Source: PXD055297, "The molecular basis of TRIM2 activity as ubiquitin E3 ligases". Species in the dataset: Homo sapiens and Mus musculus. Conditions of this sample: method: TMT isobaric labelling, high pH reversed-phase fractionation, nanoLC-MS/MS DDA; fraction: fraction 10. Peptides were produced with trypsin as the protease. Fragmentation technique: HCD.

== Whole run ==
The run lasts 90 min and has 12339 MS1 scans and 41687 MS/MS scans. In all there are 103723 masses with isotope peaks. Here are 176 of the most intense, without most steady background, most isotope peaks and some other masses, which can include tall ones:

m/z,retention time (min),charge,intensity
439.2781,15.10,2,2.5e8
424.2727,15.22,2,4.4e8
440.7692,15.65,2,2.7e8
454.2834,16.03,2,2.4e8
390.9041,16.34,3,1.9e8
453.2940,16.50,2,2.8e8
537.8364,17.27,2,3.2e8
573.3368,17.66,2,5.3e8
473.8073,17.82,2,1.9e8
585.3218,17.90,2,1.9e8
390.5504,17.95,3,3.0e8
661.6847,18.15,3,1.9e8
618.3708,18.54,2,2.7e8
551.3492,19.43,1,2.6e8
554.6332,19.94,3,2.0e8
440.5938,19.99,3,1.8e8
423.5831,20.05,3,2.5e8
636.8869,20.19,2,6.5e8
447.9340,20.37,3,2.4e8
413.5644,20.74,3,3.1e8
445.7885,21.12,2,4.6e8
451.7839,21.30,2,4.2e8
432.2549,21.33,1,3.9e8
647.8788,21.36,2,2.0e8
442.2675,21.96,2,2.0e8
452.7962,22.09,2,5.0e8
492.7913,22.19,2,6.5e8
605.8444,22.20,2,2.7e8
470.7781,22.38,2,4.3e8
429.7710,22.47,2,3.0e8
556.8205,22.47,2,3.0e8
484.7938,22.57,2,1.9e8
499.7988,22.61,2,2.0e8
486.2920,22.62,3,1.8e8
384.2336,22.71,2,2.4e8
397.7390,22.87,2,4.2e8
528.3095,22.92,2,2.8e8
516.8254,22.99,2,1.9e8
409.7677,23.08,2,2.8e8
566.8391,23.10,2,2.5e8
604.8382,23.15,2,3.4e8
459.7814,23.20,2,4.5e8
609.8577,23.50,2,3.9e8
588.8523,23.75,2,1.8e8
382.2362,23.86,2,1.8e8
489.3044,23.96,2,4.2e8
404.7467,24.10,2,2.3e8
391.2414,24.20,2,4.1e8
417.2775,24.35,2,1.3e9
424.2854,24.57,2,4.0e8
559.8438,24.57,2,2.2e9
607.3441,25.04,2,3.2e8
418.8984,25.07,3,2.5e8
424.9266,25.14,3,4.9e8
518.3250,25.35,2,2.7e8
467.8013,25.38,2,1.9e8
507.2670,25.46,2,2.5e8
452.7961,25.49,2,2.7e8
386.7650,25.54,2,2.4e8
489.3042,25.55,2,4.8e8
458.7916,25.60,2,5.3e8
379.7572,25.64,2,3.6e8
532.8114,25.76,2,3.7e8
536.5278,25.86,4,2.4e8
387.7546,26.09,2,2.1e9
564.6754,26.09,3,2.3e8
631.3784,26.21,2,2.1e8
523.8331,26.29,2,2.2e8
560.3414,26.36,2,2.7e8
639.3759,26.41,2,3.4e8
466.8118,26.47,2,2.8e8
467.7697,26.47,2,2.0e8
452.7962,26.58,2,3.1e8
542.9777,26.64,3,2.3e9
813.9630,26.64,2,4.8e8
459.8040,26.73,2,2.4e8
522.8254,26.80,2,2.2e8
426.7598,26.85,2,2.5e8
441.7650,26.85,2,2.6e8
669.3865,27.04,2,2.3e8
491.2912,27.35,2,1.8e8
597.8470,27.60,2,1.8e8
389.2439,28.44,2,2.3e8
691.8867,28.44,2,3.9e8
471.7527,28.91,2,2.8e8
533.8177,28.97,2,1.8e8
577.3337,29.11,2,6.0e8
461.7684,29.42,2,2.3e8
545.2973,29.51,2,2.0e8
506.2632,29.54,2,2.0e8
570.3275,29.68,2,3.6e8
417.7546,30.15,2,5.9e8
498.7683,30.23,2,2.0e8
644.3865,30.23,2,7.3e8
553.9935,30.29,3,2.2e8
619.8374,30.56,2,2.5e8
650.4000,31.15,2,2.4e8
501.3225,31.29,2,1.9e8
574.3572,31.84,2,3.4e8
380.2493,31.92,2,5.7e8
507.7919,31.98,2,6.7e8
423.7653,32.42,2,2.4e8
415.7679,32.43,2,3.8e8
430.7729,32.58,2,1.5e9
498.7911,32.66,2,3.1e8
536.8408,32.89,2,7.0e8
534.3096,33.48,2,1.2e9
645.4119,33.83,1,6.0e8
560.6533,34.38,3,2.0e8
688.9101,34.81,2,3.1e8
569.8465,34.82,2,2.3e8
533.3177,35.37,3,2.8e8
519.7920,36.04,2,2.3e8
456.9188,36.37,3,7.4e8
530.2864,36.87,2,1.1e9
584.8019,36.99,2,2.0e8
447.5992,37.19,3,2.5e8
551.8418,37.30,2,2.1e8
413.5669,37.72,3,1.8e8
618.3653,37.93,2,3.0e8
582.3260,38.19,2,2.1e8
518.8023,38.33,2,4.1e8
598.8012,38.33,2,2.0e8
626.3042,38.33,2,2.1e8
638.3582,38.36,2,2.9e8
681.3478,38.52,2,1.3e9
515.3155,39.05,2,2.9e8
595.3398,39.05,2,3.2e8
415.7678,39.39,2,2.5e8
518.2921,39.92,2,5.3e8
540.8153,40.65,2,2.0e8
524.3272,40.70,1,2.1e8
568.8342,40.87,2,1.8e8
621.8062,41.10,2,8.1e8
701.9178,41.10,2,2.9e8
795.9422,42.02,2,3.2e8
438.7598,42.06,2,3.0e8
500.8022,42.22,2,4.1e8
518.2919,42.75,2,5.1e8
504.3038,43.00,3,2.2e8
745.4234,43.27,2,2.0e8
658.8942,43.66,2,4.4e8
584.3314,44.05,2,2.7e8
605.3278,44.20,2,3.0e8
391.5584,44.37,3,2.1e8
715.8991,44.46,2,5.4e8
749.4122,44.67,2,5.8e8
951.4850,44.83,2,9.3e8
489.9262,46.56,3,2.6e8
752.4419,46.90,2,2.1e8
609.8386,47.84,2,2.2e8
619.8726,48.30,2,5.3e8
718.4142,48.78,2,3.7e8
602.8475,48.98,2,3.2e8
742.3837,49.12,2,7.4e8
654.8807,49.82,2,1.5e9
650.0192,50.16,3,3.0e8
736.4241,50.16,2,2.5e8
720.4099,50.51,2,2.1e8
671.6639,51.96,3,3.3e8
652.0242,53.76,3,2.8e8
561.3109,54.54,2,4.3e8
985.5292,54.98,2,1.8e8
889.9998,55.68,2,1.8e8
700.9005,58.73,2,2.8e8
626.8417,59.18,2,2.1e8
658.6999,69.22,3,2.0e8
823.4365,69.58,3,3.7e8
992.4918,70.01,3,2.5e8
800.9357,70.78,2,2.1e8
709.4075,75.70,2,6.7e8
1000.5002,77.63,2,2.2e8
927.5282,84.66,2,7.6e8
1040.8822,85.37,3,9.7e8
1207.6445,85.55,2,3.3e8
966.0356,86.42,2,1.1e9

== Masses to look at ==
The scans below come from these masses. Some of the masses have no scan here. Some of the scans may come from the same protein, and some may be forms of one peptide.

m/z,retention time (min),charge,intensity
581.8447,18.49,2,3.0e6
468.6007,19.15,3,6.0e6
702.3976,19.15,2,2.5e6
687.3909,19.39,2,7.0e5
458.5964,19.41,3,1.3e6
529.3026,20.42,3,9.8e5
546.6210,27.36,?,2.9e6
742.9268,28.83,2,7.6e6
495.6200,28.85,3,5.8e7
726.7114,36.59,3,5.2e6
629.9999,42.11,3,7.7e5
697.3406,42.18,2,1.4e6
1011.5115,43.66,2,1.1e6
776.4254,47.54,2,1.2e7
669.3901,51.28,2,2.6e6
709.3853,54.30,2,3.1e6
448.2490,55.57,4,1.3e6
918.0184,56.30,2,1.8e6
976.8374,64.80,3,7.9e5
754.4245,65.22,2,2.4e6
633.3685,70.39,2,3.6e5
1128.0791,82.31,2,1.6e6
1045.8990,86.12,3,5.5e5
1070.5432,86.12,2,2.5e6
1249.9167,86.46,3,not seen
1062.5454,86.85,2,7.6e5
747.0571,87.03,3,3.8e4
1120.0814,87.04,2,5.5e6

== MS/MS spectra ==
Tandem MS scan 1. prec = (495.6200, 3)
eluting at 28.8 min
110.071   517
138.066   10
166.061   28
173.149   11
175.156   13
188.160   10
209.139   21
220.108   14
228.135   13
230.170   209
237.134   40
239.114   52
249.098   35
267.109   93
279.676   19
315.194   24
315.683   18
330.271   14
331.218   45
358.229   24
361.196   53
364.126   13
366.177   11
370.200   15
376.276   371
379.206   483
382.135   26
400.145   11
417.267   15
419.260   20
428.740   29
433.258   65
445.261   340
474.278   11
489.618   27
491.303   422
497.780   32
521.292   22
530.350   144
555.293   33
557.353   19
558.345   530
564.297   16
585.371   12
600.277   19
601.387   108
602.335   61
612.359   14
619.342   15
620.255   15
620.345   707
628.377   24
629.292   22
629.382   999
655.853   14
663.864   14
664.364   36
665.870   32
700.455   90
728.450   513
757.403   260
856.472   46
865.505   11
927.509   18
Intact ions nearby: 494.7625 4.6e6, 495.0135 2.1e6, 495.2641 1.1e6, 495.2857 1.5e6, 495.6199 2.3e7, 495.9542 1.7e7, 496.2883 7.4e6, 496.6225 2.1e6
First choice: [TMT6plex]-TNLAVHEDK[TMT6plex] (prob. 99%)
Fragment matches:
m/z 376.276: y1
m/z 491.303: y2
m/z 620.345: y3
m/z 757.403: y4
m/z 379.206: y4^2
m/z 856.472: y5
m/z 428.740: y5^2
m/z 927.509: y6
m/z 331.218: b1
m/z 445.261: b2
m/z 558.345: b3
m/z 629.382: b4
m/z 728.450: b5
m/z 865.505: b6
m/z 433.258: b6^2
m/z 497.780: b7^2
m/z 555.293: b8^2
m/z 474.278: y2-NH3
m/z 602.335: y3-H2O
m/z 370.200: y4-H2O^2
m/z 612.359: b4-NH3
m/z 417.267: a2
m/z 530.350: a3
m/z 601.387: a4
m/z 700.455: a5
m/z 489.618: prec-H2O^3
m/z 209.139: internal VH-CO
m/z 228.135: internal NL
m/z 237.134: internal VH
m/z 239.114: internal HE-CO
m/z 249.098: internal HE-H2O
m/z 267.109: internal HE
m/z 364.126: internal HED-H2O
m/z 366.177: internal VHE
m/z 382.135: internal HED
m/z 110.071: immonium H
m/z 230.170: tag ion

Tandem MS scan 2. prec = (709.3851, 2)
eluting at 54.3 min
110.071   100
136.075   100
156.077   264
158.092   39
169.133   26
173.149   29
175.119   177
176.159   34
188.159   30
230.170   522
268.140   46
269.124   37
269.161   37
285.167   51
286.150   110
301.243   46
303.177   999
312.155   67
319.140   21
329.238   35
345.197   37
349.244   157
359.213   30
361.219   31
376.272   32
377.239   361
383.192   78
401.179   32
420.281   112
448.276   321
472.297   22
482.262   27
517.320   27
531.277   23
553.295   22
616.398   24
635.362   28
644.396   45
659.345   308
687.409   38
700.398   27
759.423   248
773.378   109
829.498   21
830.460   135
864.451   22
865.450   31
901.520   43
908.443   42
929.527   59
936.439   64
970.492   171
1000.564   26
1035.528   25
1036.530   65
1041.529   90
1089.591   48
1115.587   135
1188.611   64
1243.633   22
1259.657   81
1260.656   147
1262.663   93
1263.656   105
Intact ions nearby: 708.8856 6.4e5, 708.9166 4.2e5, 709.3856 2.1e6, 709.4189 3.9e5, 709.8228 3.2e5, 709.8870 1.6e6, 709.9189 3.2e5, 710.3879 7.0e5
First choice: [TMT6plex]-FAPVDAVADQR (prob. 99%)
Fragment matches:
m/z 175.119: y1
m/z 303.177: y2
m/z 659.345: y6
m/z 970.492: y9
m/z 1041.529: y10
m/z 377.239: b1
m/z 448.276: b2
m/z 644.396: b4
m/z 759.423: b5
m/z 830.460: b6
m/z 929.527: b7
m/z 1000.564: b8
m/z 1115.587: b9
m/z 158.092: y1-NH3
m/z 285.167: y2-H2O
m/z 286.150: y2-NH3
m/z 401.179: y3-NH3
m/z 349.244: a1
m/z 420.281: a2
m/z 616.398: a4
m/z 312.155: internal PVD
m/z 383.192: internal APVD
m/z 482.262: internal PVDAV
m/z 553.295: internal PVDAVA
m/z 230.170: tag ion

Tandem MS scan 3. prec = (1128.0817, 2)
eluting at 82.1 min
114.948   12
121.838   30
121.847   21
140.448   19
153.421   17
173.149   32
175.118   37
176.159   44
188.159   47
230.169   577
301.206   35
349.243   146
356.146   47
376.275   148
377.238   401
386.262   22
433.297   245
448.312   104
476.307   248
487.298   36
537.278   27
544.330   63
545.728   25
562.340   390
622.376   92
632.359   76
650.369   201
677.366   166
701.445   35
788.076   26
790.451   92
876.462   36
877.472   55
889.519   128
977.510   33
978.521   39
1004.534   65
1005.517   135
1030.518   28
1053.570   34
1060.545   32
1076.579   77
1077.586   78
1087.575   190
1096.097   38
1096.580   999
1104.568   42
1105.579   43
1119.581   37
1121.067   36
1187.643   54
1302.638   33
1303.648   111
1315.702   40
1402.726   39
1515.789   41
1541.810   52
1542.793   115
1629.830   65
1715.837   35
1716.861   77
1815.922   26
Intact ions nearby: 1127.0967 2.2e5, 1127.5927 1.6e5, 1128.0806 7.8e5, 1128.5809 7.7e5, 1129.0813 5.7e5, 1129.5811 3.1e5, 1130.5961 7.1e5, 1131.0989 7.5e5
First choice: [TMT6plex]-FVSSPEEVM[Oxidation]DVIDEGK[TMT6plex] (prob. 99%)
Fragment matches:
m/z 376.275: y1
m/z 433.297: y2
m/z 562.340: y3
m/z 677.366: y4
m/z 790.451: y5
m/z 889.519: y6
m/z 377.238: b1
m/z 476.307: b2
m/z 650.369: b4
m/z 876.462: b6
m/z 1005.517: b7
m/z 1104.568: b8
m/z 544.330: y3-H2O
m/z 1087.575: y8-CH4SO
m/z 632.359: b4-H2O
m/z 1302.638: b10-CH4SO
m/z 349.243: a1
m/z 448.312: a2
m/z 622.376: a4
m/z 977.510: a7
m/z 1076.579: a8
m/z 356.146: internal PEE
m/z 230.169: tag ion
m/z 978.521: a7 M+1
m/z 1077.586: a8 M+1
m/z 1105.579: b8 M+1

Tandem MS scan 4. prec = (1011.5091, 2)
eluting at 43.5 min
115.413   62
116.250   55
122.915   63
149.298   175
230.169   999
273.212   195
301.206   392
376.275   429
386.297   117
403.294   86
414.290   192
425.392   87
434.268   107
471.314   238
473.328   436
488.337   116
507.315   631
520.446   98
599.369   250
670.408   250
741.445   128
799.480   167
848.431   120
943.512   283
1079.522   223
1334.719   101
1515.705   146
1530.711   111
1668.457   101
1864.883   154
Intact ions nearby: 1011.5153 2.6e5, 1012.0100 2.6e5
First choice: [TMT6plex]-ALGQAASDSSGPEDMK[TMT6plex] (prob. 99%)
Fragment matches:
m/z 376.275: y1
m/z 507.315: y2
m/z 848.431: y5
m/z 1079.522: y8
m/z 301.206: b1
m/z 414.290: b2
m/z 471.314: b3
m/z 599.369: b4
m/z 670.408: b5
m/z 741.445: b6
m/z 943.512: b8
m/z 1515.705: b14
m/z 273.212: a1
m/z 386.297: a2
m/z 230.169: tag ion

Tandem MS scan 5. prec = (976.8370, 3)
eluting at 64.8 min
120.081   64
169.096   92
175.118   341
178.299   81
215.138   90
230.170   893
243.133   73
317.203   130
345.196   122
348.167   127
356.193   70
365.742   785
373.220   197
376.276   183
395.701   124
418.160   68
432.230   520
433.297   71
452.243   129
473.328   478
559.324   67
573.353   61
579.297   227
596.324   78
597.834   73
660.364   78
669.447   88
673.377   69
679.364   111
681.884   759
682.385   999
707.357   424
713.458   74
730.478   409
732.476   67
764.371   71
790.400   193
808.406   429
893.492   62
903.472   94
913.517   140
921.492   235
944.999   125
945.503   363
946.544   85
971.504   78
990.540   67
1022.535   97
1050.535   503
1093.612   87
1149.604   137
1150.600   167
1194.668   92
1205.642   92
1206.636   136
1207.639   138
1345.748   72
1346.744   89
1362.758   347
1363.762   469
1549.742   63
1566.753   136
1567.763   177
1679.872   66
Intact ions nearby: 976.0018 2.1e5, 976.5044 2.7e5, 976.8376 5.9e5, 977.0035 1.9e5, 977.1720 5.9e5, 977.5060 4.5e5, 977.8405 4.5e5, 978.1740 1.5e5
First choice: [TMT6plex]-SDFQTLEVTSNDPATFTDK[TMT6plex]PTR (prob. 99%)
Fragment matches:
m/z 175.118: y1
m/z 373.220: y3
m/z 730.478: y4
m/z 365.742: y4^2
m/z 946.544: y6
m/z 1093.612: y7
m/z 1194.668: y8
m/z 597.834: y8^2
m/z 1362.758: y10
m/z 681.884: y10^2
m/z 317.203: b1
m/z 432.230: b2
m/z 579.297: b3
m/z 707.357: b4
m/z 808.406: b5
m/z 921.492: b6
m/z 1050.535: b7
m/z 1149.604: b8
m/z 1566.753: b12
m/z 356.193: y3-NH3
m/z 713.458: y4-NH3
m/z 1345.748: y10-NH3
m/z 673.377: y10-NH3^2
m/z 790.400: b5-H2O
m/z 903.472: b6-H2O
m/z 679.364: a4
m/z 893.492: a6
m/z 1022.535: a7
m/z 169.096: internal PA
m/z 215.138: internal TL
m/z 243.133: internal LE
m/z 418.160: internal TSND
m/z 120.081: immonium F
m/z 230.170: tag ion
m/z 682.385: y10^2 M+1
m/z 1150.600: b8 M+1
m/z 1346.744: y10-NH3 M+1
m/z 1363.762: y10 M+1
m/z 1567.763: b12 M+1

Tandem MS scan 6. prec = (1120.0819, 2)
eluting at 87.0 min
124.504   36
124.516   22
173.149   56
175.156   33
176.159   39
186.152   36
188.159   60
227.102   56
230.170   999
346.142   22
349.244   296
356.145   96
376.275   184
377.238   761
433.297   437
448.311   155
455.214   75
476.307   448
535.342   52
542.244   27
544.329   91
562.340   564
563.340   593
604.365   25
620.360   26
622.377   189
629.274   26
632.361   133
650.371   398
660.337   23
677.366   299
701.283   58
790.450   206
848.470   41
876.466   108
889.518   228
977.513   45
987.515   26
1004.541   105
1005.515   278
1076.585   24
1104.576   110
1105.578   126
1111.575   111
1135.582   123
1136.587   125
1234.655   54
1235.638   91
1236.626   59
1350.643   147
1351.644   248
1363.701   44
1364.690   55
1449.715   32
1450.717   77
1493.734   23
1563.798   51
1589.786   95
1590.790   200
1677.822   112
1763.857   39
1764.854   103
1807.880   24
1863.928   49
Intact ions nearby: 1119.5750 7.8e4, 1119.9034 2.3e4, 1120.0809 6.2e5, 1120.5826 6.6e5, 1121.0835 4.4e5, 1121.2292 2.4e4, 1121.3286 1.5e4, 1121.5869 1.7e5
Relative to scan 3, this peptide measures about 16.00 Da lighter. Shared peaks include scan 3's b7, b8, y1, y2, y3, y4, y5 and y6.
First choice: [TMT6plex]-FVSSPEEVMDVIDEGK[TMT6plex] (prob. 99%)
Fragment matches:
m/z 376.275: y1
m/z 433.297: y2
m/z 562.340: y3
m/z 677.366: y4
m/z 790.450: y5
m/z 889.518: y6
m/z 1004.541: y7
m/z 1135.582: y8
m/z 1234.655: y9
m/z 1363.701: y10
m/z 1589.786: y12
m/z 1763.857: y14
m/z 377.238: b1
m/z 476.307: b2
m/z 563.340: b3
m/z 650.371: b4
m/z 876.466: b6
m/z 1005.515: b7
m/z 1104.576: b8
m/z 1350.643: b10
m/z 1449.715: b11
m/z 1677.822: b13
m/z 544.329: y3-H2O
m/z 660.337: y4-NH3
m/z 632.361: b4-H2O
m/z 349.244: a1
m/z 448.311: a2
m/z 535.342: a3
m/z 622.377: a4
m/z 848.470: a6
m/z 977.513: a7
m/z 1076.585: a8
m/z 1111.575: prec-NH3^2
m/z 227.102: internal PE
m/z 346.142: internal VMD
m/z 356.145: internal PEE
m/z 455.214: internal PEEV
m/z 701.283: internal PEEVMD
m/z 230.170: tag ion
m/z 1105.578: b8 M+1
m/z 1136.587: y8 M+1

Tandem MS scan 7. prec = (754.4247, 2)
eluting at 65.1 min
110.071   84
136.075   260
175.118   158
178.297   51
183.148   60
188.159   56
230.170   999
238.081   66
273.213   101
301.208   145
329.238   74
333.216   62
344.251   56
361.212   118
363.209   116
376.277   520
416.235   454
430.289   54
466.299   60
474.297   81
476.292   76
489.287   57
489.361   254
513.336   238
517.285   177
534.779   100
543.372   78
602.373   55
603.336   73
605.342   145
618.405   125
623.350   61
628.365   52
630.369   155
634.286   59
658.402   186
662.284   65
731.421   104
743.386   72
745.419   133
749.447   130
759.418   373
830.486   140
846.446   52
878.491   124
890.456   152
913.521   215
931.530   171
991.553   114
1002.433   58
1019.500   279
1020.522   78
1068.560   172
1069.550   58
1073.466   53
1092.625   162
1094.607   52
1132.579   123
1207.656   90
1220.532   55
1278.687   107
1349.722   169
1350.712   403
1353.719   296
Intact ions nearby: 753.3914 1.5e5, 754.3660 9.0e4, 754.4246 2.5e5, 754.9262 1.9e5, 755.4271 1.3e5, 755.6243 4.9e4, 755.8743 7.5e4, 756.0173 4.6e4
First choice: [TMT6plex]-ADTLEMELK[TMT6plex] (prob. 99%)
Fragment matches:
m/z 376.277: y1
m/z 489.361: y2
m/z 618.405: y3
m/z 749.447: y4
m/z 878.491: y5
m/z 1092.625: y7
m/z 1207.656: y8
m/z 301.208: b1
m/z 416.235: b2
m/z 517.285: b3
m/z 630.369: b4
m/z 759.418: b5
m/z 890.456: b6
m/z 1019.500: b7
m/z 1132.579: b8
m/z 273.213: a1
m/z 489.287: a3
m/z 602.373: a4
m/z 731.421: a5
m/z 745.419: prec-H2O^2
m/z 230.170: tag ion

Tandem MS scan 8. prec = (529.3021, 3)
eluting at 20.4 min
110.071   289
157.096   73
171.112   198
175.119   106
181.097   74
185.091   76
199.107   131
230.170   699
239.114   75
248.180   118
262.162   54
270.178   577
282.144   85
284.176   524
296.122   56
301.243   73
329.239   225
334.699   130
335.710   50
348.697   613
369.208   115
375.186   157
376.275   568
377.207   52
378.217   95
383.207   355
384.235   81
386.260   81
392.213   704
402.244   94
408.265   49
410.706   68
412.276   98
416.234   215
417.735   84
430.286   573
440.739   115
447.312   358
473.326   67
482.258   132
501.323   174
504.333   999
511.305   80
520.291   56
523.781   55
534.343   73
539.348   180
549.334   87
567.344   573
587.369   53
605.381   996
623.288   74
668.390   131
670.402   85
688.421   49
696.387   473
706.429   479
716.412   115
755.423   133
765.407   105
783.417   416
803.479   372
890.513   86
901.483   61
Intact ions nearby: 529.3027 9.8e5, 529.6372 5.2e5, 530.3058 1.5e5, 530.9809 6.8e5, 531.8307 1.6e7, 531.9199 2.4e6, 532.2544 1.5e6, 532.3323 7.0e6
First choice: [TMT6plex]-VTHESPTTGAK[TMT6plex] (prob. 99%)
Fragment matches:
m/z 376.275: y1
m/z 447.312: y2
m/z 504.333: y3
m/z 605.381: y4
m/z 706.429: y5
m/z 803.479: y6
m/z 402.244: y6^2
m/z 890.513: y7
m/z 329.239: b1
m/z 430.286: b2
m/z 567.344: b3
m/z 284.176: b3^2
m/z 696.387: b4
m/z 348.697: b4^2
m/z 783.417: b5
m/z 392.213: b5^2
m/z 440.739: b6^2
m/z 587.369: y4-H2O
m/z 688.421: y5-H2O
m/z 412.276: b2-H2O
m/z 549.334: b3-H2O
m/z 765.407: b5-H2O
m/z 383.207: b5-H2O^2
m/z 482.258: b7-H2O^2
m/z 301.243: a1
m/z 539.348: a3
m/z 668.390: a4
m/z 755.423: a5
m/z 157.096: internal SP-CO
m/z 171.112: internal PT-CO
m/z 181.097: internal PT-H2O
m/z 185.091: internal SP
m/z 199.107: internal PT
m/z 239.114: internal TH
m/z 110.071: immonium H
m/z 230.170: tag ion

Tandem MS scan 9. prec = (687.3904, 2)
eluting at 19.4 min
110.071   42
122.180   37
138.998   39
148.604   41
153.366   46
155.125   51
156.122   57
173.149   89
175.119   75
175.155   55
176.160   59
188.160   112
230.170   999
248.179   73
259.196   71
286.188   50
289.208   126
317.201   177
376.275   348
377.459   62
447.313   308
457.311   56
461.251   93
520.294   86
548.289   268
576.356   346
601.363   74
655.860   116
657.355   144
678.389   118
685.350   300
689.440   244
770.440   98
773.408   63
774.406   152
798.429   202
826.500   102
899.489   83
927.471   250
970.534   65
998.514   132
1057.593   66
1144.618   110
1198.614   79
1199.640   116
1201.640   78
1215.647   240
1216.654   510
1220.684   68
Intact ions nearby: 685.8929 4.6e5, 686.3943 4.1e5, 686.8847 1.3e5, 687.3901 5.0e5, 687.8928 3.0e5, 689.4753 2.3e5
First choice: [TMT6plex]-SSGSHLEAK[TMT6plex] (prob. 99%)
Fragment matches:
m/z 376.275: y1
m/z 447.313: y2
m/z 576.356: y3
m/z 689.440: y4
m/z 826.500: y5
m/z 1057.593: y8
m/z 317.201: b1
m/z 461.251: b3
m/z 548.289: b4
m/z 685.350: b5
m/z 798.429: b6
m/z 927.471: b7
m/z 998.514: b8
m/z 520.294: y8-H2O^2
m/z 289.208: a1
m/z 657.355: a5
m/z 770.440: a6
m/z 678.389: prec-H2O^2
m/z 110.071: immonium H
m/z 230.170: tag ion

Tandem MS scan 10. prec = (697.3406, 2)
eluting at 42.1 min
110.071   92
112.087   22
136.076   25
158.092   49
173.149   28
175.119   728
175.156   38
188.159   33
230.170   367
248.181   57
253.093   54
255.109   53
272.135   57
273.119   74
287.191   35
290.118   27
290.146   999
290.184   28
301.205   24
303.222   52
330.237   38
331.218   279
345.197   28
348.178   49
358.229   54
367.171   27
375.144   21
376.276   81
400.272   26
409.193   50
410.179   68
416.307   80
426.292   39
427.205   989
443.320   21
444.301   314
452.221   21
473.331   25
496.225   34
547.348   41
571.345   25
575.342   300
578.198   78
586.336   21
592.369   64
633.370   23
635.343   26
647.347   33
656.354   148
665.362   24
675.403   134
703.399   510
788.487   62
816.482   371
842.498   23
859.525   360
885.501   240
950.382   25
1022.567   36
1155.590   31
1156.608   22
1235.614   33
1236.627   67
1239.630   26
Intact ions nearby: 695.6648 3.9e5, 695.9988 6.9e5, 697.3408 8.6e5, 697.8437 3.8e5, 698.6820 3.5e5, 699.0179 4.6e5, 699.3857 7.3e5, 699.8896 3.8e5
First choice: [TMT6plex]-TIMQLC[Trioxidation]HDR (prob. 90%)
Fragment matches:
m/z 175.119: y1
m/z 290.146: y2
m/z 427.205: y3
m/z 578.198: y4
m/z 950.382: y7
m/z 331.218: b1
m/z 444.301: b2
m/z 575.342: b3
m/z 703.399: b4
m/z 816.482: b5
m/z 158.092: y1-NH3
m/z 272.135: y2-H2O
m/z 273.119: y2-NH3
m/z 409.193: y3-H2O
m/z 426.292: b2-H2O
m/z 303.222: a1
m/z 416.307: a2
m/z 547.348: a3
m/z 675.403: a4
m/z 788.487: a5
m/z 253.093: internal HD
m/z 110.071: immonium H
m/z 112.087: immonium R-NH3
m/z 230.170: tag ion

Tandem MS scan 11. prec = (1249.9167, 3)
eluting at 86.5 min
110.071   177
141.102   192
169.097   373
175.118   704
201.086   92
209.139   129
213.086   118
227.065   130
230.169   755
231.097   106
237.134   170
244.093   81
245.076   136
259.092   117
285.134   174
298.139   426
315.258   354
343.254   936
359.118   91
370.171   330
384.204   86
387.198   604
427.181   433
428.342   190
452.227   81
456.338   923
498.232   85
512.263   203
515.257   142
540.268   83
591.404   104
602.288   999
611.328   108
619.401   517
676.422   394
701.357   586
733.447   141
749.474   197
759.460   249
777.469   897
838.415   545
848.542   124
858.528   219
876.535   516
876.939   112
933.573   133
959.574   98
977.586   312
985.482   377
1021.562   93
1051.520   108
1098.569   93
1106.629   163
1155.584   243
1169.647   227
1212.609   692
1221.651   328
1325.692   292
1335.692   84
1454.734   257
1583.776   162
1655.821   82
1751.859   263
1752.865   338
First choice: [TMT6plex]-LIYGTVTEDNEDEDGDPAEELGGLFHVSQPDR as its M+1 isotope (prob. 70%); alternatively [TMT6plex]-LIYGTVTEDN[Deamidated]EDEDGDPAEELGGLFHVSQPDR (prob. 25%)
A deamidated peptide is hard to tell from a heavier isotope of the unmodified one.
Fragment matches (top candidate):
m/z 175.118: y1
m/z 387.198: y3
m/z 515.257: y4
m/z 602.288: y5
m/z 701.357: y6
m/z 838.415: y7
m/z 985.482: y8
m/z 1098.569: y9
m/z 1155.584: y10
m/z 1212.609: y11
m/z 1325.692: y12
m/z 1454.734: y13
m/z 1583.776: y14
m/z 1751.859: y16
m/z 343.254: b1
m/z 456.338: b2
m/z 619.401: b3
m/z 676.422: b4
m/z 777.469: b5
m/z 876.535: b6
m/z 977.586: b7
m/z 1106.629: b8
m/z 1221.651: b9
m/z 1335.692: b10
m/z 370.171: y3-NH3
m/z 498.232: y4-NH3
m/z 759.460: b5-H2O
m/z 858.528: b6-H2O
m/z 959.574: b7-H2O
m/z 315.258: a1
m/z 428.342: a2
m/z 591.404: a3
m/z 749.474: a5
m/z 848.542: a6
m/z 141.102: internal PA-CO
m/z 169.097: internal PA
m/z 201.086: internal AE
m/z 209.139: internal HV-CO
m/z 213.086: internal DP
m/z 227.065: internal ED-H2O
m/z 231.097: internal TE
m/z 237.134: internal HV
m/z 244.093: internal NE
m/z 245.076: internal ED
m/z 259.092: internal EE
m/z 285.134: internal FH
m/z 298.139: internal PAE
m/z 359.118: internal EDN
m/z 384.204: internal FHV
m/z 427.181: internal PAEE
m/z 452.227: internal HVSQ
m/z 540.268: internal PAEEL
m/z 110.071: immonium H
m/z 230.169: tag ion
m/z 1752.865: y16 M+1

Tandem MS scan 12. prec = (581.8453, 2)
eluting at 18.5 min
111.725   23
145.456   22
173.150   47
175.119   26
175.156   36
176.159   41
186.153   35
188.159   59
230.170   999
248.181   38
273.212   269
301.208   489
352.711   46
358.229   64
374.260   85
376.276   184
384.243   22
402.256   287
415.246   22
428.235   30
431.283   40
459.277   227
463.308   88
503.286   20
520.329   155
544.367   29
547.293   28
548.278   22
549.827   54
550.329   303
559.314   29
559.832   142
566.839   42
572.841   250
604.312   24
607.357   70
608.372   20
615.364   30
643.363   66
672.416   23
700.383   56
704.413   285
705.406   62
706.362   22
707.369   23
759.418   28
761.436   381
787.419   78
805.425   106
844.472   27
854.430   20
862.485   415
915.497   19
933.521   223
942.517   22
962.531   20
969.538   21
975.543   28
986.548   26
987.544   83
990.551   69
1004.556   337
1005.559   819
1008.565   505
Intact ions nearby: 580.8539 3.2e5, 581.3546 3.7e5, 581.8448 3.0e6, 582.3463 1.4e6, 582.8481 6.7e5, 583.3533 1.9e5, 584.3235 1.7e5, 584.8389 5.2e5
First choice: [TMT6plex]-ATGPSGSK[TMT6plex] (prob. 99%)
Fragment matches:
m/z 376.276: y1
m/z 463.308: y2
m/z 520.329: y3
m/z 607.357: y4
m/z 704.413: y5
m/z 352.711: y5^2
m/z 761.436: y6
m/z 862.485: y7
m/z 301.208: b1
m/z 402.256: b2
m/z 459.277: b3
m/z 643.363: b5
m/z 700.383: b6
m/z 787.419: b7
m/z 844.472: y7-H2O
m/z 384.243: b2-H2O
m/z 273.212: a1
m/z 374.260: a2
m/z 431.283: a3
m/z 615.364: a5
m/z 759.418: a7
m/z 572.841: prec-H2O^2
m/z 230.170: tag ion

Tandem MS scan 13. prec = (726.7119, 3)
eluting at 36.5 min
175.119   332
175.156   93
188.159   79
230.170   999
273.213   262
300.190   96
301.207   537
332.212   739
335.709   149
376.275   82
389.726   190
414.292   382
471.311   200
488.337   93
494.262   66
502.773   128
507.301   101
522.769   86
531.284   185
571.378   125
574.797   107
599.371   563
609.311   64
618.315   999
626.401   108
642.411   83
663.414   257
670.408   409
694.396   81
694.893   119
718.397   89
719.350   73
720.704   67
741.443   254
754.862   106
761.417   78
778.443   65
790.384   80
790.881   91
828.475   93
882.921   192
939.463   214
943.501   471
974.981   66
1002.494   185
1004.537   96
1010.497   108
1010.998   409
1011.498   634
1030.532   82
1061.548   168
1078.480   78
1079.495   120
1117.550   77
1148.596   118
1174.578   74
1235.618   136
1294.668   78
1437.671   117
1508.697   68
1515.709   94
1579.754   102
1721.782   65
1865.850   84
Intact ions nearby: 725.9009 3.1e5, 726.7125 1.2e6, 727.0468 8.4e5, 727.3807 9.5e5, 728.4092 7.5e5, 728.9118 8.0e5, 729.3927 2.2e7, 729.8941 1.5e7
Relative to scan 4, the neutral mass is about 156.11 Da heavier. The peaks in common include that scan's b1, b2, b3, b4, b5, b6, b8 and b14. Moved by the same mass: that scan's y2 to 663.414 (y3 here), y5 to 1004.537 (y6 here), y8 to 1235.618 (y9 here).
First choice: [TMT6plex]-ALGQAASDSSGPEDMK[TMT6plex]R (prob. 99%)
Fragment matches:
m/z 175.119: y1
m/z 663.414: y3
m/z 332.212: y3^2
m/z 778.443: y4
m/z 389.726: y4^2
m/z 1004.537: y6
m/z 502.773: y6^2
m/z 1061.548: y7
m/z 531.284: y7^2
m/z 1148.596: y8
m/z 574.797: y8^2
m/z 1235.618: y9
m/z 618.315: y9^2
m/z 1437.671: y11
m/z 719.350: y11^2
m/z 1508.697: y12
m/z 754.862: y12^2
m/z 1579.754: y13
m/z 790.384: y13^2
m/z 882.921: y15^2
m/z 939.463: y16^2
m/z 301.207: b1
m/z 414.292: b2
m/z 471.311: b3
m/z 599.371: b4
m/z 670.408: b5
m/z 741.443: b6
m/z 828.475: b7
m/z 943.501: b8
m/z 1030.532: b9
m/z 1117.550: b10
m/z 1174.578: b11
m/z 1515.709: b14
m/z 1002.494: b16^2
m/z 761.417: y4-NH3
m/z 494.262: y6-NH3^2
m/z 522.769: y7-NH3^2
m/z 609.311: y9-H2O^2
m/z 273.213: a1
m/z 571.378: a4
m/z 642.411: a5
m/z 720.704: prec-H2O^3
m/z 230.170: tag ion
m/z 790.881: y13^2 M+1

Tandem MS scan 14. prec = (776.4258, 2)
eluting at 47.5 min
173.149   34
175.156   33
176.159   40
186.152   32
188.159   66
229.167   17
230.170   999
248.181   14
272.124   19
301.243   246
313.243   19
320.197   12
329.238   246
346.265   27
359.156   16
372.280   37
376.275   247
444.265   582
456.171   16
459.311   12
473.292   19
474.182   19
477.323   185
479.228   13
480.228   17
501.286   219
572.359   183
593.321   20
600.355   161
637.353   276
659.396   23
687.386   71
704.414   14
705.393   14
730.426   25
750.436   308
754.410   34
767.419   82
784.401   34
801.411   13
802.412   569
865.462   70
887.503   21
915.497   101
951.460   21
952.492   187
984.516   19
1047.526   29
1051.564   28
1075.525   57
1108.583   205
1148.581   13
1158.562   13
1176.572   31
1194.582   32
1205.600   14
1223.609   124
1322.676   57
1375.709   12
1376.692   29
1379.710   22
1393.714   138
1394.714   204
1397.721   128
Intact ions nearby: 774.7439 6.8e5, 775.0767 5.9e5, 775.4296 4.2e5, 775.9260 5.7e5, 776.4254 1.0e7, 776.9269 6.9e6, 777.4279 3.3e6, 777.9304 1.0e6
First choice: [TMT6plex]-VDGVSDIC[Carbamidomethyl]TK[TMT6plex] (prob. 99%)
Fragment matches:
m/z 376.275: y1
m/z 477.323: y2
m/z 637.353: y3
m/z 750.436: y4
m/z 865.462: y5
m/z 952.492: y6
m/z 1051.564: y7
m/z 1108.583: y8
m/z 1223.609: y9
m/z 329.238: b1
m/z 444.265: b2
m/z 501.286: b3
m/z 600.355: b4
m/z 687.386: b5
m/z 802.412: b6
m/z 915.497: b7
m/z 1075.525: b8
m/z 1176.572: b9
m/z 459.311: y2-H2O
m/z 1205.600: y9-H2O
m/z 784.401: b6-H2O
m/z 1158.562: b9-H2O
m/z 301.243: a1
m/z 473.292: a3
m/z 572.359: a4
m/z 659.396: a5
m/z 887.503: a7
m/z 1047.526: a8
m/z 1148.581: a9
m/z 767.419: prec-H2O^2
m/z 272.124: internal DGV
m/z 359.156: internal DGVS
m/z 230.170: tag ion

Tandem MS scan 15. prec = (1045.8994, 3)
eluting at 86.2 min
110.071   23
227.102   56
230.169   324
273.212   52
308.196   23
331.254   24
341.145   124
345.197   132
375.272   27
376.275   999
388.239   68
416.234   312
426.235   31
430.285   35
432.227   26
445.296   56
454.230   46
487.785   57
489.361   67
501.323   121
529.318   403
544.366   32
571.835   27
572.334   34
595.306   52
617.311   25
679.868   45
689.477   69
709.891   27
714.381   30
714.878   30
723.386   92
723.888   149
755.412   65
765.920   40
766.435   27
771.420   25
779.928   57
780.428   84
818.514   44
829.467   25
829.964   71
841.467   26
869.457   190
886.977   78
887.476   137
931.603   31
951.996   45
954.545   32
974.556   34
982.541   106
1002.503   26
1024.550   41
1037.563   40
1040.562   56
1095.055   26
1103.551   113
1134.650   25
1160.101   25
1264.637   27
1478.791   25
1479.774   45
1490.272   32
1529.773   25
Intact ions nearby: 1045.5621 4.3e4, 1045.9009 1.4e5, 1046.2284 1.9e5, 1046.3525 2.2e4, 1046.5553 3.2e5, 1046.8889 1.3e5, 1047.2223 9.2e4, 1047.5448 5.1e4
First choice: [TMT6plex]-DSGQK[TMT6plex]PASESLVDETSDIESLLK[TMT6plex] (prob. 99%)
Fragment matches:
m/z 376.275: y1
m/z 489.361: y2
m/z 689.477: y4
m/z 818.514: y5
m/z 931.603: y6
m/z 1478.791: y11
m/z 345.197: b1
m/z 432.227: b2
m/z 617.311: b4
m/z 974.556: b5
m/z 487.785: b5^2
m/z 571.835: b7^2
m/z 679.868: b9^2
m/z 723.386: b10^2
m/z 779.928: b11^2
m/z 829.467: b12^2
m/z 886.977: b13^2
m/z 780.428: y12-H2O^2
m/z 714.381: b10-H2O^2
m/z 714.878: b10-NH3^2
m/z 771.420: b11-NH3^2
m/z 230.169: tag ion
m/z 572.334: b7^2 M+1
m/z 723.888: b10^2 M+1
m/z 887.476: b13^2 M+1

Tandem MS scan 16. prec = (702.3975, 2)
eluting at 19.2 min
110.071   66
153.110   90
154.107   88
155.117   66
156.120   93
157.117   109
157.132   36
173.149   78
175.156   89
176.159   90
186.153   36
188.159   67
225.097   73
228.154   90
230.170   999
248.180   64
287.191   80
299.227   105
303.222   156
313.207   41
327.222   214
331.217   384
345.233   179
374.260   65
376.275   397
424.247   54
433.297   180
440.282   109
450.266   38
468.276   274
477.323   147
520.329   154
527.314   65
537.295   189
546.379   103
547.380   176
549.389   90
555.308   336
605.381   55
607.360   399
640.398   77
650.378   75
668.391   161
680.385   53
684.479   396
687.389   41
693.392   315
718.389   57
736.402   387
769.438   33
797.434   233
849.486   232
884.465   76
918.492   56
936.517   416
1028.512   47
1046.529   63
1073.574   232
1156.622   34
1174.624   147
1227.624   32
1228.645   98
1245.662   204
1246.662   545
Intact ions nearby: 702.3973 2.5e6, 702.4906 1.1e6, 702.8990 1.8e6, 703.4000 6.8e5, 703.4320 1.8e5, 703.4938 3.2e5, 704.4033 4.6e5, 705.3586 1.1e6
First choice: [TMT6plex]-THSIESSGK[TMT6plex] (prob. 99%)
Fragment matches:
m/z 376.275: y1
m/z 433.297: y2
m/z 520.329: y3
m/z 607.360: y4
m/z 736.402: y5
m/z 849.486: y6
m/z 936.517: y7
m/z 1073.574: y8
m/z 537.295: y8^2
m/z 331.217: b1
m/z 468.276: b2
m/z 555.308: b3
m/z 668.391: b4
m/z 797.434: b5
m/z 884.465: b6
m/z 1028.512: b8
m/z 718.389: y5-H2O
m/z 450.266: b2-H2O
m/z 650.378: b4-H2O
m/z 303.222: a1
m/z 440.282: a2
m/z 527.314: a3
m/z 640.398: a4
m/z 769.438: a5
m/z 693.392: prec-H2O^2
m/z 225.097: internal HS
m/z 110.071: immonium H
m/z 230.170: tag ion

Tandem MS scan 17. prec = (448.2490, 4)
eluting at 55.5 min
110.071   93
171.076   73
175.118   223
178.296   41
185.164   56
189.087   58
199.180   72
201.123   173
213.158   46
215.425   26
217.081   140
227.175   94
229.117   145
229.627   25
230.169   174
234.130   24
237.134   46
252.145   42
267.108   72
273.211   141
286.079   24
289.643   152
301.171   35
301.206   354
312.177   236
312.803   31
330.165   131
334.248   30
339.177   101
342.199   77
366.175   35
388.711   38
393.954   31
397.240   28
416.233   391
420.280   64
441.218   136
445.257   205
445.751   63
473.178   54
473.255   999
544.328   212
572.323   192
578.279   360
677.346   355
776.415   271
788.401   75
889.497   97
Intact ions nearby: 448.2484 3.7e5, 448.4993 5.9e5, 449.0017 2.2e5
First choice: [TMT6plex]-AN[Deamidated]GVTDLLVVHEHR (prob. 99%)
Fragment matches:
m/z 175.118: y1
m/z 312.177: y2
m/z 441.218: y3
m/z 578.279: y4
m/z 289.643: y4^2
m/z 677.346: y5
m/z 339.177: y5^2
m/z 776.415: y6
m/z 388.711: y6^2
m/z 889.497: y7
m/z 445.257: y7^2
m/z 301.206: b1
m/z 416.233: b2
m/z 473.255: b3
m/z 572.323: b4
m/z 788.401: b6
m/z 273.211: a1
m/z 544.328: a4
m/z 185.164: internal LV-CO
m/z 189.087: internal TD-CO
m/z 199.180: internal LL-CO
m/z 201.123: internal VT
m/z 213.158: internal LV
m/z 217.081: internal TD
m/z 227.175: internal LL
m/z 229.117: internal DL
m/z 237.134: internal VH
m/z 267.108: internal HE
m/z 330.165: internal TDL
m/z 342.199: internal DLL
m/z 366.175: internal VHE
m/z 110.071: immonium H
m/z 230.169: tag ion

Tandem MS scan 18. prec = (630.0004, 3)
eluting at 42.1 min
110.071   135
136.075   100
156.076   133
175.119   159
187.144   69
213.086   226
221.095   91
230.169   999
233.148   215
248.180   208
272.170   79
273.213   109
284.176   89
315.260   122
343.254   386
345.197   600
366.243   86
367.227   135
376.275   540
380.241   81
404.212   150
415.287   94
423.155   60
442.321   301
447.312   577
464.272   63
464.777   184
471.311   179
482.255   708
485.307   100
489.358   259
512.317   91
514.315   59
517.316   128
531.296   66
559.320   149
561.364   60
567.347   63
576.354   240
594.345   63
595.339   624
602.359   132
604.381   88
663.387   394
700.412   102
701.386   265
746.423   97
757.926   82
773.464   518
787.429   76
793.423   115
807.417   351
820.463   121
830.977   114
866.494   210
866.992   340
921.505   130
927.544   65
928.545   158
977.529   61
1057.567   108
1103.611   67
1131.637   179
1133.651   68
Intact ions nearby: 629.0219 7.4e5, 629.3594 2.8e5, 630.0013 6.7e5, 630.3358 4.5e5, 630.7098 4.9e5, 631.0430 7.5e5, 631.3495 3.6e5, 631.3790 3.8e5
First choice: [TMT6plex]-HDIPDLGTM[Oxidation]SEAK[TMT6plex] (prob. 99%)
Fragment matches:
m/z 376.275: y1
m/z 447.312: y2
m/z 576.354: y3
m/z 663.387: y4
m/z 367.227: b1
m/z 482.255: b2
m/z 595.339: b3
m/z 807.417: b5
m/z 404.212: b5^2
m/z 977.529: b7
m/z 746.423: y5-CH4SO
m/z 567.347: a3
m/z 110.071: immonium H
m/z 230.169: tag ion

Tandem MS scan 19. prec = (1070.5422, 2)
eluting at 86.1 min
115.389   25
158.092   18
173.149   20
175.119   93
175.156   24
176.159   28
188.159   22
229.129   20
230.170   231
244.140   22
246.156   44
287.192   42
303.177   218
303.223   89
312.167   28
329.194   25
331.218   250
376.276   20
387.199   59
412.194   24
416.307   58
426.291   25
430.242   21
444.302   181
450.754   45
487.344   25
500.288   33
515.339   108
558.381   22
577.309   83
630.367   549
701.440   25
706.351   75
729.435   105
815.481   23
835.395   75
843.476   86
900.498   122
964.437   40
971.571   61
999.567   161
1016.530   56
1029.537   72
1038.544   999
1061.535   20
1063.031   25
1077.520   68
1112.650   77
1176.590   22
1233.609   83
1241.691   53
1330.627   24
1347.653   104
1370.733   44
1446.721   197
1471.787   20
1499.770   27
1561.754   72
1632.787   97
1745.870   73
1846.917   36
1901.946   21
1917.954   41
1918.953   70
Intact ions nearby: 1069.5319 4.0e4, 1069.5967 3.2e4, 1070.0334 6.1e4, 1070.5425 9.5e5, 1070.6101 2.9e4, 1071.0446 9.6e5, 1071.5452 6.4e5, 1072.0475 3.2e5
First choice: [TMT6plex]-TLADVNGVIEEEFTM[Oxidation]AR (prob. 99%)
Fragment matches:
m/z 175.119: y1
m/z 246.156: y2
m/z 331.218: b1
m/z 444.302: b2
m/z 515.339: b3
m/z 630.367: b4
m/z 729.435: b5
m/z 843.476: b6
m/z 900.498: b7
m/z 999.567: b8
m/z 1112.650: b9
m/z 1241.691: b10
m/z 1370.733: b11
m/z 1499.770: b12
m/z 158.092: y1-NH3
m/z 229.129: y2-NH3
m/z 329.194: y3-CH4SO
m/z 430.242: y4-CH4SO
m/z 577.309: y5-CH4SO
m/z 706.351: y6-CH4SO
m/z 835.395: y7-CH4SO
m/z 964.437: y8-CH4SO
m/z 1077.520: y9-CH4SO
m/z 1176.590: y10-CH4SO
m/z 1233.609: y11-CH4SO
m/z 1347.653: y12-CH4SO
m/z 1446.721: y13-CH4SO
m/z 1561.754: y14-CH4SO
m/z 1632.787: y15-CH4SO
m/z 1745.870: y16-CH4SO
m/z 426.291: b2-H2O
m/z 303.223: a1
m/z 416.307: a2
m/z 487.344: a3
m/z 701.440: a5
m/z 815.481: a6
m/z 971.571: a8
m/z 1471.787: a12
m/z 1038.544: prec-CH4SO^2
m/z 1061.535: prec-H2O^2
m/z 230.170: tag ion

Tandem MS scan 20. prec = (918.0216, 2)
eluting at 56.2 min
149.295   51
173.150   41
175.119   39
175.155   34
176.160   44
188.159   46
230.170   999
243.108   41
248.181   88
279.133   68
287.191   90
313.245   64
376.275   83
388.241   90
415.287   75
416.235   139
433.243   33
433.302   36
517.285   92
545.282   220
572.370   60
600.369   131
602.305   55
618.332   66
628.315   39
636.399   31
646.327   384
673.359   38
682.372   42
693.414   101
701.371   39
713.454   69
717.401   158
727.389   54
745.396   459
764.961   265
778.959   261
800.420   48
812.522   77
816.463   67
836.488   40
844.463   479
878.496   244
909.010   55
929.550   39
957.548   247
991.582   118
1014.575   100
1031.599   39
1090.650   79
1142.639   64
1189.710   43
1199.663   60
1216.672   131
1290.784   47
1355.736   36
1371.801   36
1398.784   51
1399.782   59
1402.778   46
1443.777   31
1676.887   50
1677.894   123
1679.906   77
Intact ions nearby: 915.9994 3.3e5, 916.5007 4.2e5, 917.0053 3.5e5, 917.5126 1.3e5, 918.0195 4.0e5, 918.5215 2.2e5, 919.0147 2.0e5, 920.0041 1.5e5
First choice: [TMT6plex]-GEETVVIGQGK[TMT6plex]PY (prob. 99%)
Fragment matches:
m/z 279.133: y2
m/z 636.399: y3
m/z 693.414: y4
m/z 878.496: y6
m/z 991.582: y7
m/z 1090.650: y8
m/z 1189.710: y9
m/z 1290.784: y10
m/z 287.191: b1
m/z 416.235: b2
m/z 545.282: b3
m/z 646.327: b4
m/z 745.396: b5
m/z 844.463: b6
m/z 957.548: b7
m/z 1014.575: b8
m/z 1142.639: b9
m/z 1199.663: b10
m/z 778.959: b11^2
m/z 1402.778: y11-NH3
m/z 628.315: b4-H2O
m/z 727.389: b5-H2O
m/z 388.241: a2
m/z 517.285: a3
m/z 618.332: a4
m/z 717.401: a5
m/z 816.463: a6
m/z 929.550: a7
m/z 909.010: prec-H2O^2
m/z 243.108: internal GQG
m/z 415.287: internal GK[TMT6plex]
m/z 600.369: internal GQGK[TMT6plex]
m/z 230.170: tag ion

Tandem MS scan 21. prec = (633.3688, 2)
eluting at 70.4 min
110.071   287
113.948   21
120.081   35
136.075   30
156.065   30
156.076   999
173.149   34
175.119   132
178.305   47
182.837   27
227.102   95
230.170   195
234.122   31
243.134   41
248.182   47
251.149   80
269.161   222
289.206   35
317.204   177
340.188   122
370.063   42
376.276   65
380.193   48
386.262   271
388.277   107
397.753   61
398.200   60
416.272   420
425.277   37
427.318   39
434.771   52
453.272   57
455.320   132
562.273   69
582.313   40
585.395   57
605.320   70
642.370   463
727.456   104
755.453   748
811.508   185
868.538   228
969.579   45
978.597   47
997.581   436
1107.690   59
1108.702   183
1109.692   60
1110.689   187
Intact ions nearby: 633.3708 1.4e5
First choice: [TMT6plex]-SVPELIELH (prob. 99%)
Fragment matches:
m/z 156.076: y1
m/z 269.161: y2
m/z 317.204: b1
m/z 416.272: b2
m/z 642.370: b4
m/z 755.453: b5
m/z 868.538: b6
m/z 997.581: b7
m/z 251.149: y2-H2O
m/z 380.193: y3-H2O
m/z 289.206: a1
m/z 388.277: a2
m/z 727.456: a5
m/z 969.579: a7
m/z 227.102: internal PE
m/z 243.134: internal EL
m/z 340.188: internal PEL
m/z 453.272: internal PELI
m/z 582.313: internal PELIE
m/z 110.071: immonium H
m/z 230.170: tag ion

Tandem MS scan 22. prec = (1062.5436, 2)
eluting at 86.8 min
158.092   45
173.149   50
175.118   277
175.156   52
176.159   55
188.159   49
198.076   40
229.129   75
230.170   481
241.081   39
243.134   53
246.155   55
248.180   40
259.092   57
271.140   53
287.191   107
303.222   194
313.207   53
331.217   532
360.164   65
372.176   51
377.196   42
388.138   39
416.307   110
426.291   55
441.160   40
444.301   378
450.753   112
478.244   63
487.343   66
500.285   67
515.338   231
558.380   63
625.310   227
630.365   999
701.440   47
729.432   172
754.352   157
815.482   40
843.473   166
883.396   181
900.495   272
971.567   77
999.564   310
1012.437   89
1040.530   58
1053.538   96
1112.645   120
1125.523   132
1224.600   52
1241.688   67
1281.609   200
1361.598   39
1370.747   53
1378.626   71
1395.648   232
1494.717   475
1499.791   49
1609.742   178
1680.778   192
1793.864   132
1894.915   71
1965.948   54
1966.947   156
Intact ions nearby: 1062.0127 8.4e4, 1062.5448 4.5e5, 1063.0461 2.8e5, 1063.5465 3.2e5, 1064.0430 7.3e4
Against scan 19, the neutral mass is about 16.00 Da lighter. The peaks in common include scan 19's b5, b6, b7, b8, b9, b10, y1 and y2.
First choice: [TMT6plex]-TLADVNGVIEEEFTMAR (prob. 99%)
Fragment matches:
m/z 175.118: y1
m/z 246.155: y2
m/z 377.196: y3
m/z 478.244: y4
m/z 625.310: y5
m/z 754.352: y6
m/z 883.396: y7
m/z 1012.437: y8
m/z 1125.523: y9
m/z 1224.600: y10
m/z 1281.609: y11
m/z 1395.648: y12
m/z 1494.717: y13
m/z 1609.742: y14
m/z 1680.778: y15
m/z 1793.864: y16
m/z 331.217: b1
m/z 444.301: b2
m/z 515.338: b3
m/z 630.365: b4
m/z 729.432: b5
m/z 843.473: b6
m/z 900.495: b7
m/z 999.564: b8
m/z 1112.645: b9
m/z 1241.688: b10
m/z 158.092: y1-NH3
m/z 229.129: y2-NH3
m/z 360.164: y3-NH3
m/z 1378.626: y12-NH3
m/z 426.291: b2-H2O
m/z 303.222: a1
m/z 416.307: a2
m/z 487.343: a3
m/z 701.440: a5
m/z 815.482: a6
m/z 971.567: a8
m/z 1053.538: prec-H2O^2
m/z 241.081: internal EE-H2O
m/z 243.134: internal IE
m/z 259.092: internal EE
m/z 271.140: internal VNG
m/z 372.176: internal IEE
m/z 230.170: tag ion

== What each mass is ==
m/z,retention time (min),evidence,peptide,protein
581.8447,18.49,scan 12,[TMT6plex]-ATGPSGSK[TMT6plex],Mad1l1
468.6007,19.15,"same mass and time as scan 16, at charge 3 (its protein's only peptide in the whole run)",[TMT6plex]-THSIESSGK[TMT6plex],Map2k4 (rests on one peptide)
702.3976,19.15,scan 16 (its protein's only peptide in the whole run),[TMT6plex]-THSIESSGK[TMT6plex],Map2k4 (rests on one peptide)
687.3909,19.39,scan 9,[TMT6plex]-SSGSHLEAK[TMT6plex],Tmem109
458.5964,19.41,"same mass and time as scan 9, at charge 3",[TMT6plex]-SSGSHLEAK[TMT6plex],Tmem109
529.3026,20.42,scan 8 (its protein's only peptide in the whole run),[TMT6plex]-VTHESPTTGAK[TMT6plex],BTBD2 (rests on one peptide)
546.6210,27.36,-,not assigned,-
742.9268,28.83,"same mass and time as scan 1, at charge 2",[TMT6plex]-TNLAVHEDK[TMT6plex],Kif5c
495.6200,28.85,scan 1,[TMT6plex]-TNLAVHEDK[TMT6plex],Kif5c
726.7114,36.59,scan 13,[TMT6plex]-ALGQAASDSSGPEDMK[TMT6plex]R,Nomo1
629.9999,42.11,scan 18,[TMT6plex]-HDIPDLGTM[Oxidation]SEAK[TMT6plex],Imp4
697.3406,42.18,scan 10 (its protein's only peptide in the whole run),[TMT6plex]-TIMQLC[Trioxidation]HDR,Polr2e (rests on one peptide)
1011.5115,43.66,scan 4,[TMT6plex]-ALGQAASDSSGPEDMK[TMT6plex],Nomo1
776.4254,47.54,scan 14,[TMT6plex]-VDGVSDIC[Carbamidomethyl]TK[TMT6plex],Nomo1 (or a close relative)
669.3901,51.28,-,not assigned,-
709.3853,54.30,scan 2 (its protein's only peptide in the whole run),[TMT6plex]-FAPVDAVADQR,Riox1 (rests on one peptide)
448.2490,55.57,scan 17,[TMT6plex]-AN[Deamidated]GVTDLLVVHEHR,Imp4
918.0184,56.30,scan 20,[TMT6plex]-GEETVVIGQGK[TMT6plex]PY,Kif5c
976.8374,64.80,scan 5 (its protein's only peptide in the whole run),[TMT6plex]-SDFQTLEVTSNDPATFTDK[TMT6plex]PTR,Pecam1 (rests on one peptide)
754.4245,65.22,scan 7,[TMT6plex]-ADTLEMELK[TMT6plex],Mad1l1
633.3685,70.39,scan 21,[TMT6plex]-SVPELIELH,Mad1l1
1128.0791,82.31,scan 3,[TMT6plex]-FVSSPEEVM[Oxidation]DVIDEGK[TMT6plex],Kif5c
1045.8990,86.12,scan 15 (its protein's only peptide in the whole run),[TMT6plex]-DSGQK[TMT6plex]PASESLVDETSDIESLLK[TMT6plex],Bms1 (rests on one peptide)
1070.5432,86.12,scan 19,[TMT6plex]-TLADVNGVIEEEFTM[Oxidation]AR,Kif5c
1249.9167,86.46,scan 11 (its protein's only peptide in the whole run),[TMT6plex]-LIYGTVTEDNEDEDGDPAEELGGLFHVSQPDR as its M+1 isotope (uncertain),Bms1 (rests on one peptide)
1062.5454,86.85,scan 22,[TMT6plex]-TLADVNGVIEEEFTMAR,Kif5c
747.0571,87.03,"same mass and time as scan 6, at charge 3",[TMT6plex]-FVSSPEEVMDVIDEGK[TMT6plex],Kif5c
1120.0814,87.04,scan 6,[TMT6plex]-FVSSPEEVMDVIDEGK[TMT6plex],Kif5c

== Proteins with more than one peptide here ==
- Scans 1, 3, 6, 19, 20 and 22: 4 peptides of Kinesin heavy chain isoform 5C (Kif5c, P28738). These scans cover residues 35-47, 152-160, 173-188 and 571-587 of its 956 residues.
- Scans 4, 13 and 14: 3 peptides of BOS complex subunit NOMO1 (Nomo1, Q6GQT9). These scans cover residues 101-110 and 1188-1204 of its 1214 residues. 1 of the peptides could also come from a close relative.
- Scans 7, 12 and 21: 3 peptides of Mitotic spindle assembly checkpoint protein MAD1 (Mad1l1, Q9WTX8). These scans cover residues 470-478, 666-673 and 684-692 of its 717 residues.
- Scans 11 and 15: 2 peptides of MKIAA0187 protein (Bms1, Q6ZQH0). These scans cover residues 630-652 and 698-729 of its 1287 residues.
- Scans 17 and 18: 2 peptides of U3 small nucleolar ribonucleoprotein protein IMP4 (Imp4, Q8VHZ7). These scans cover residues 130-143 and 171-183 of its 291 residues.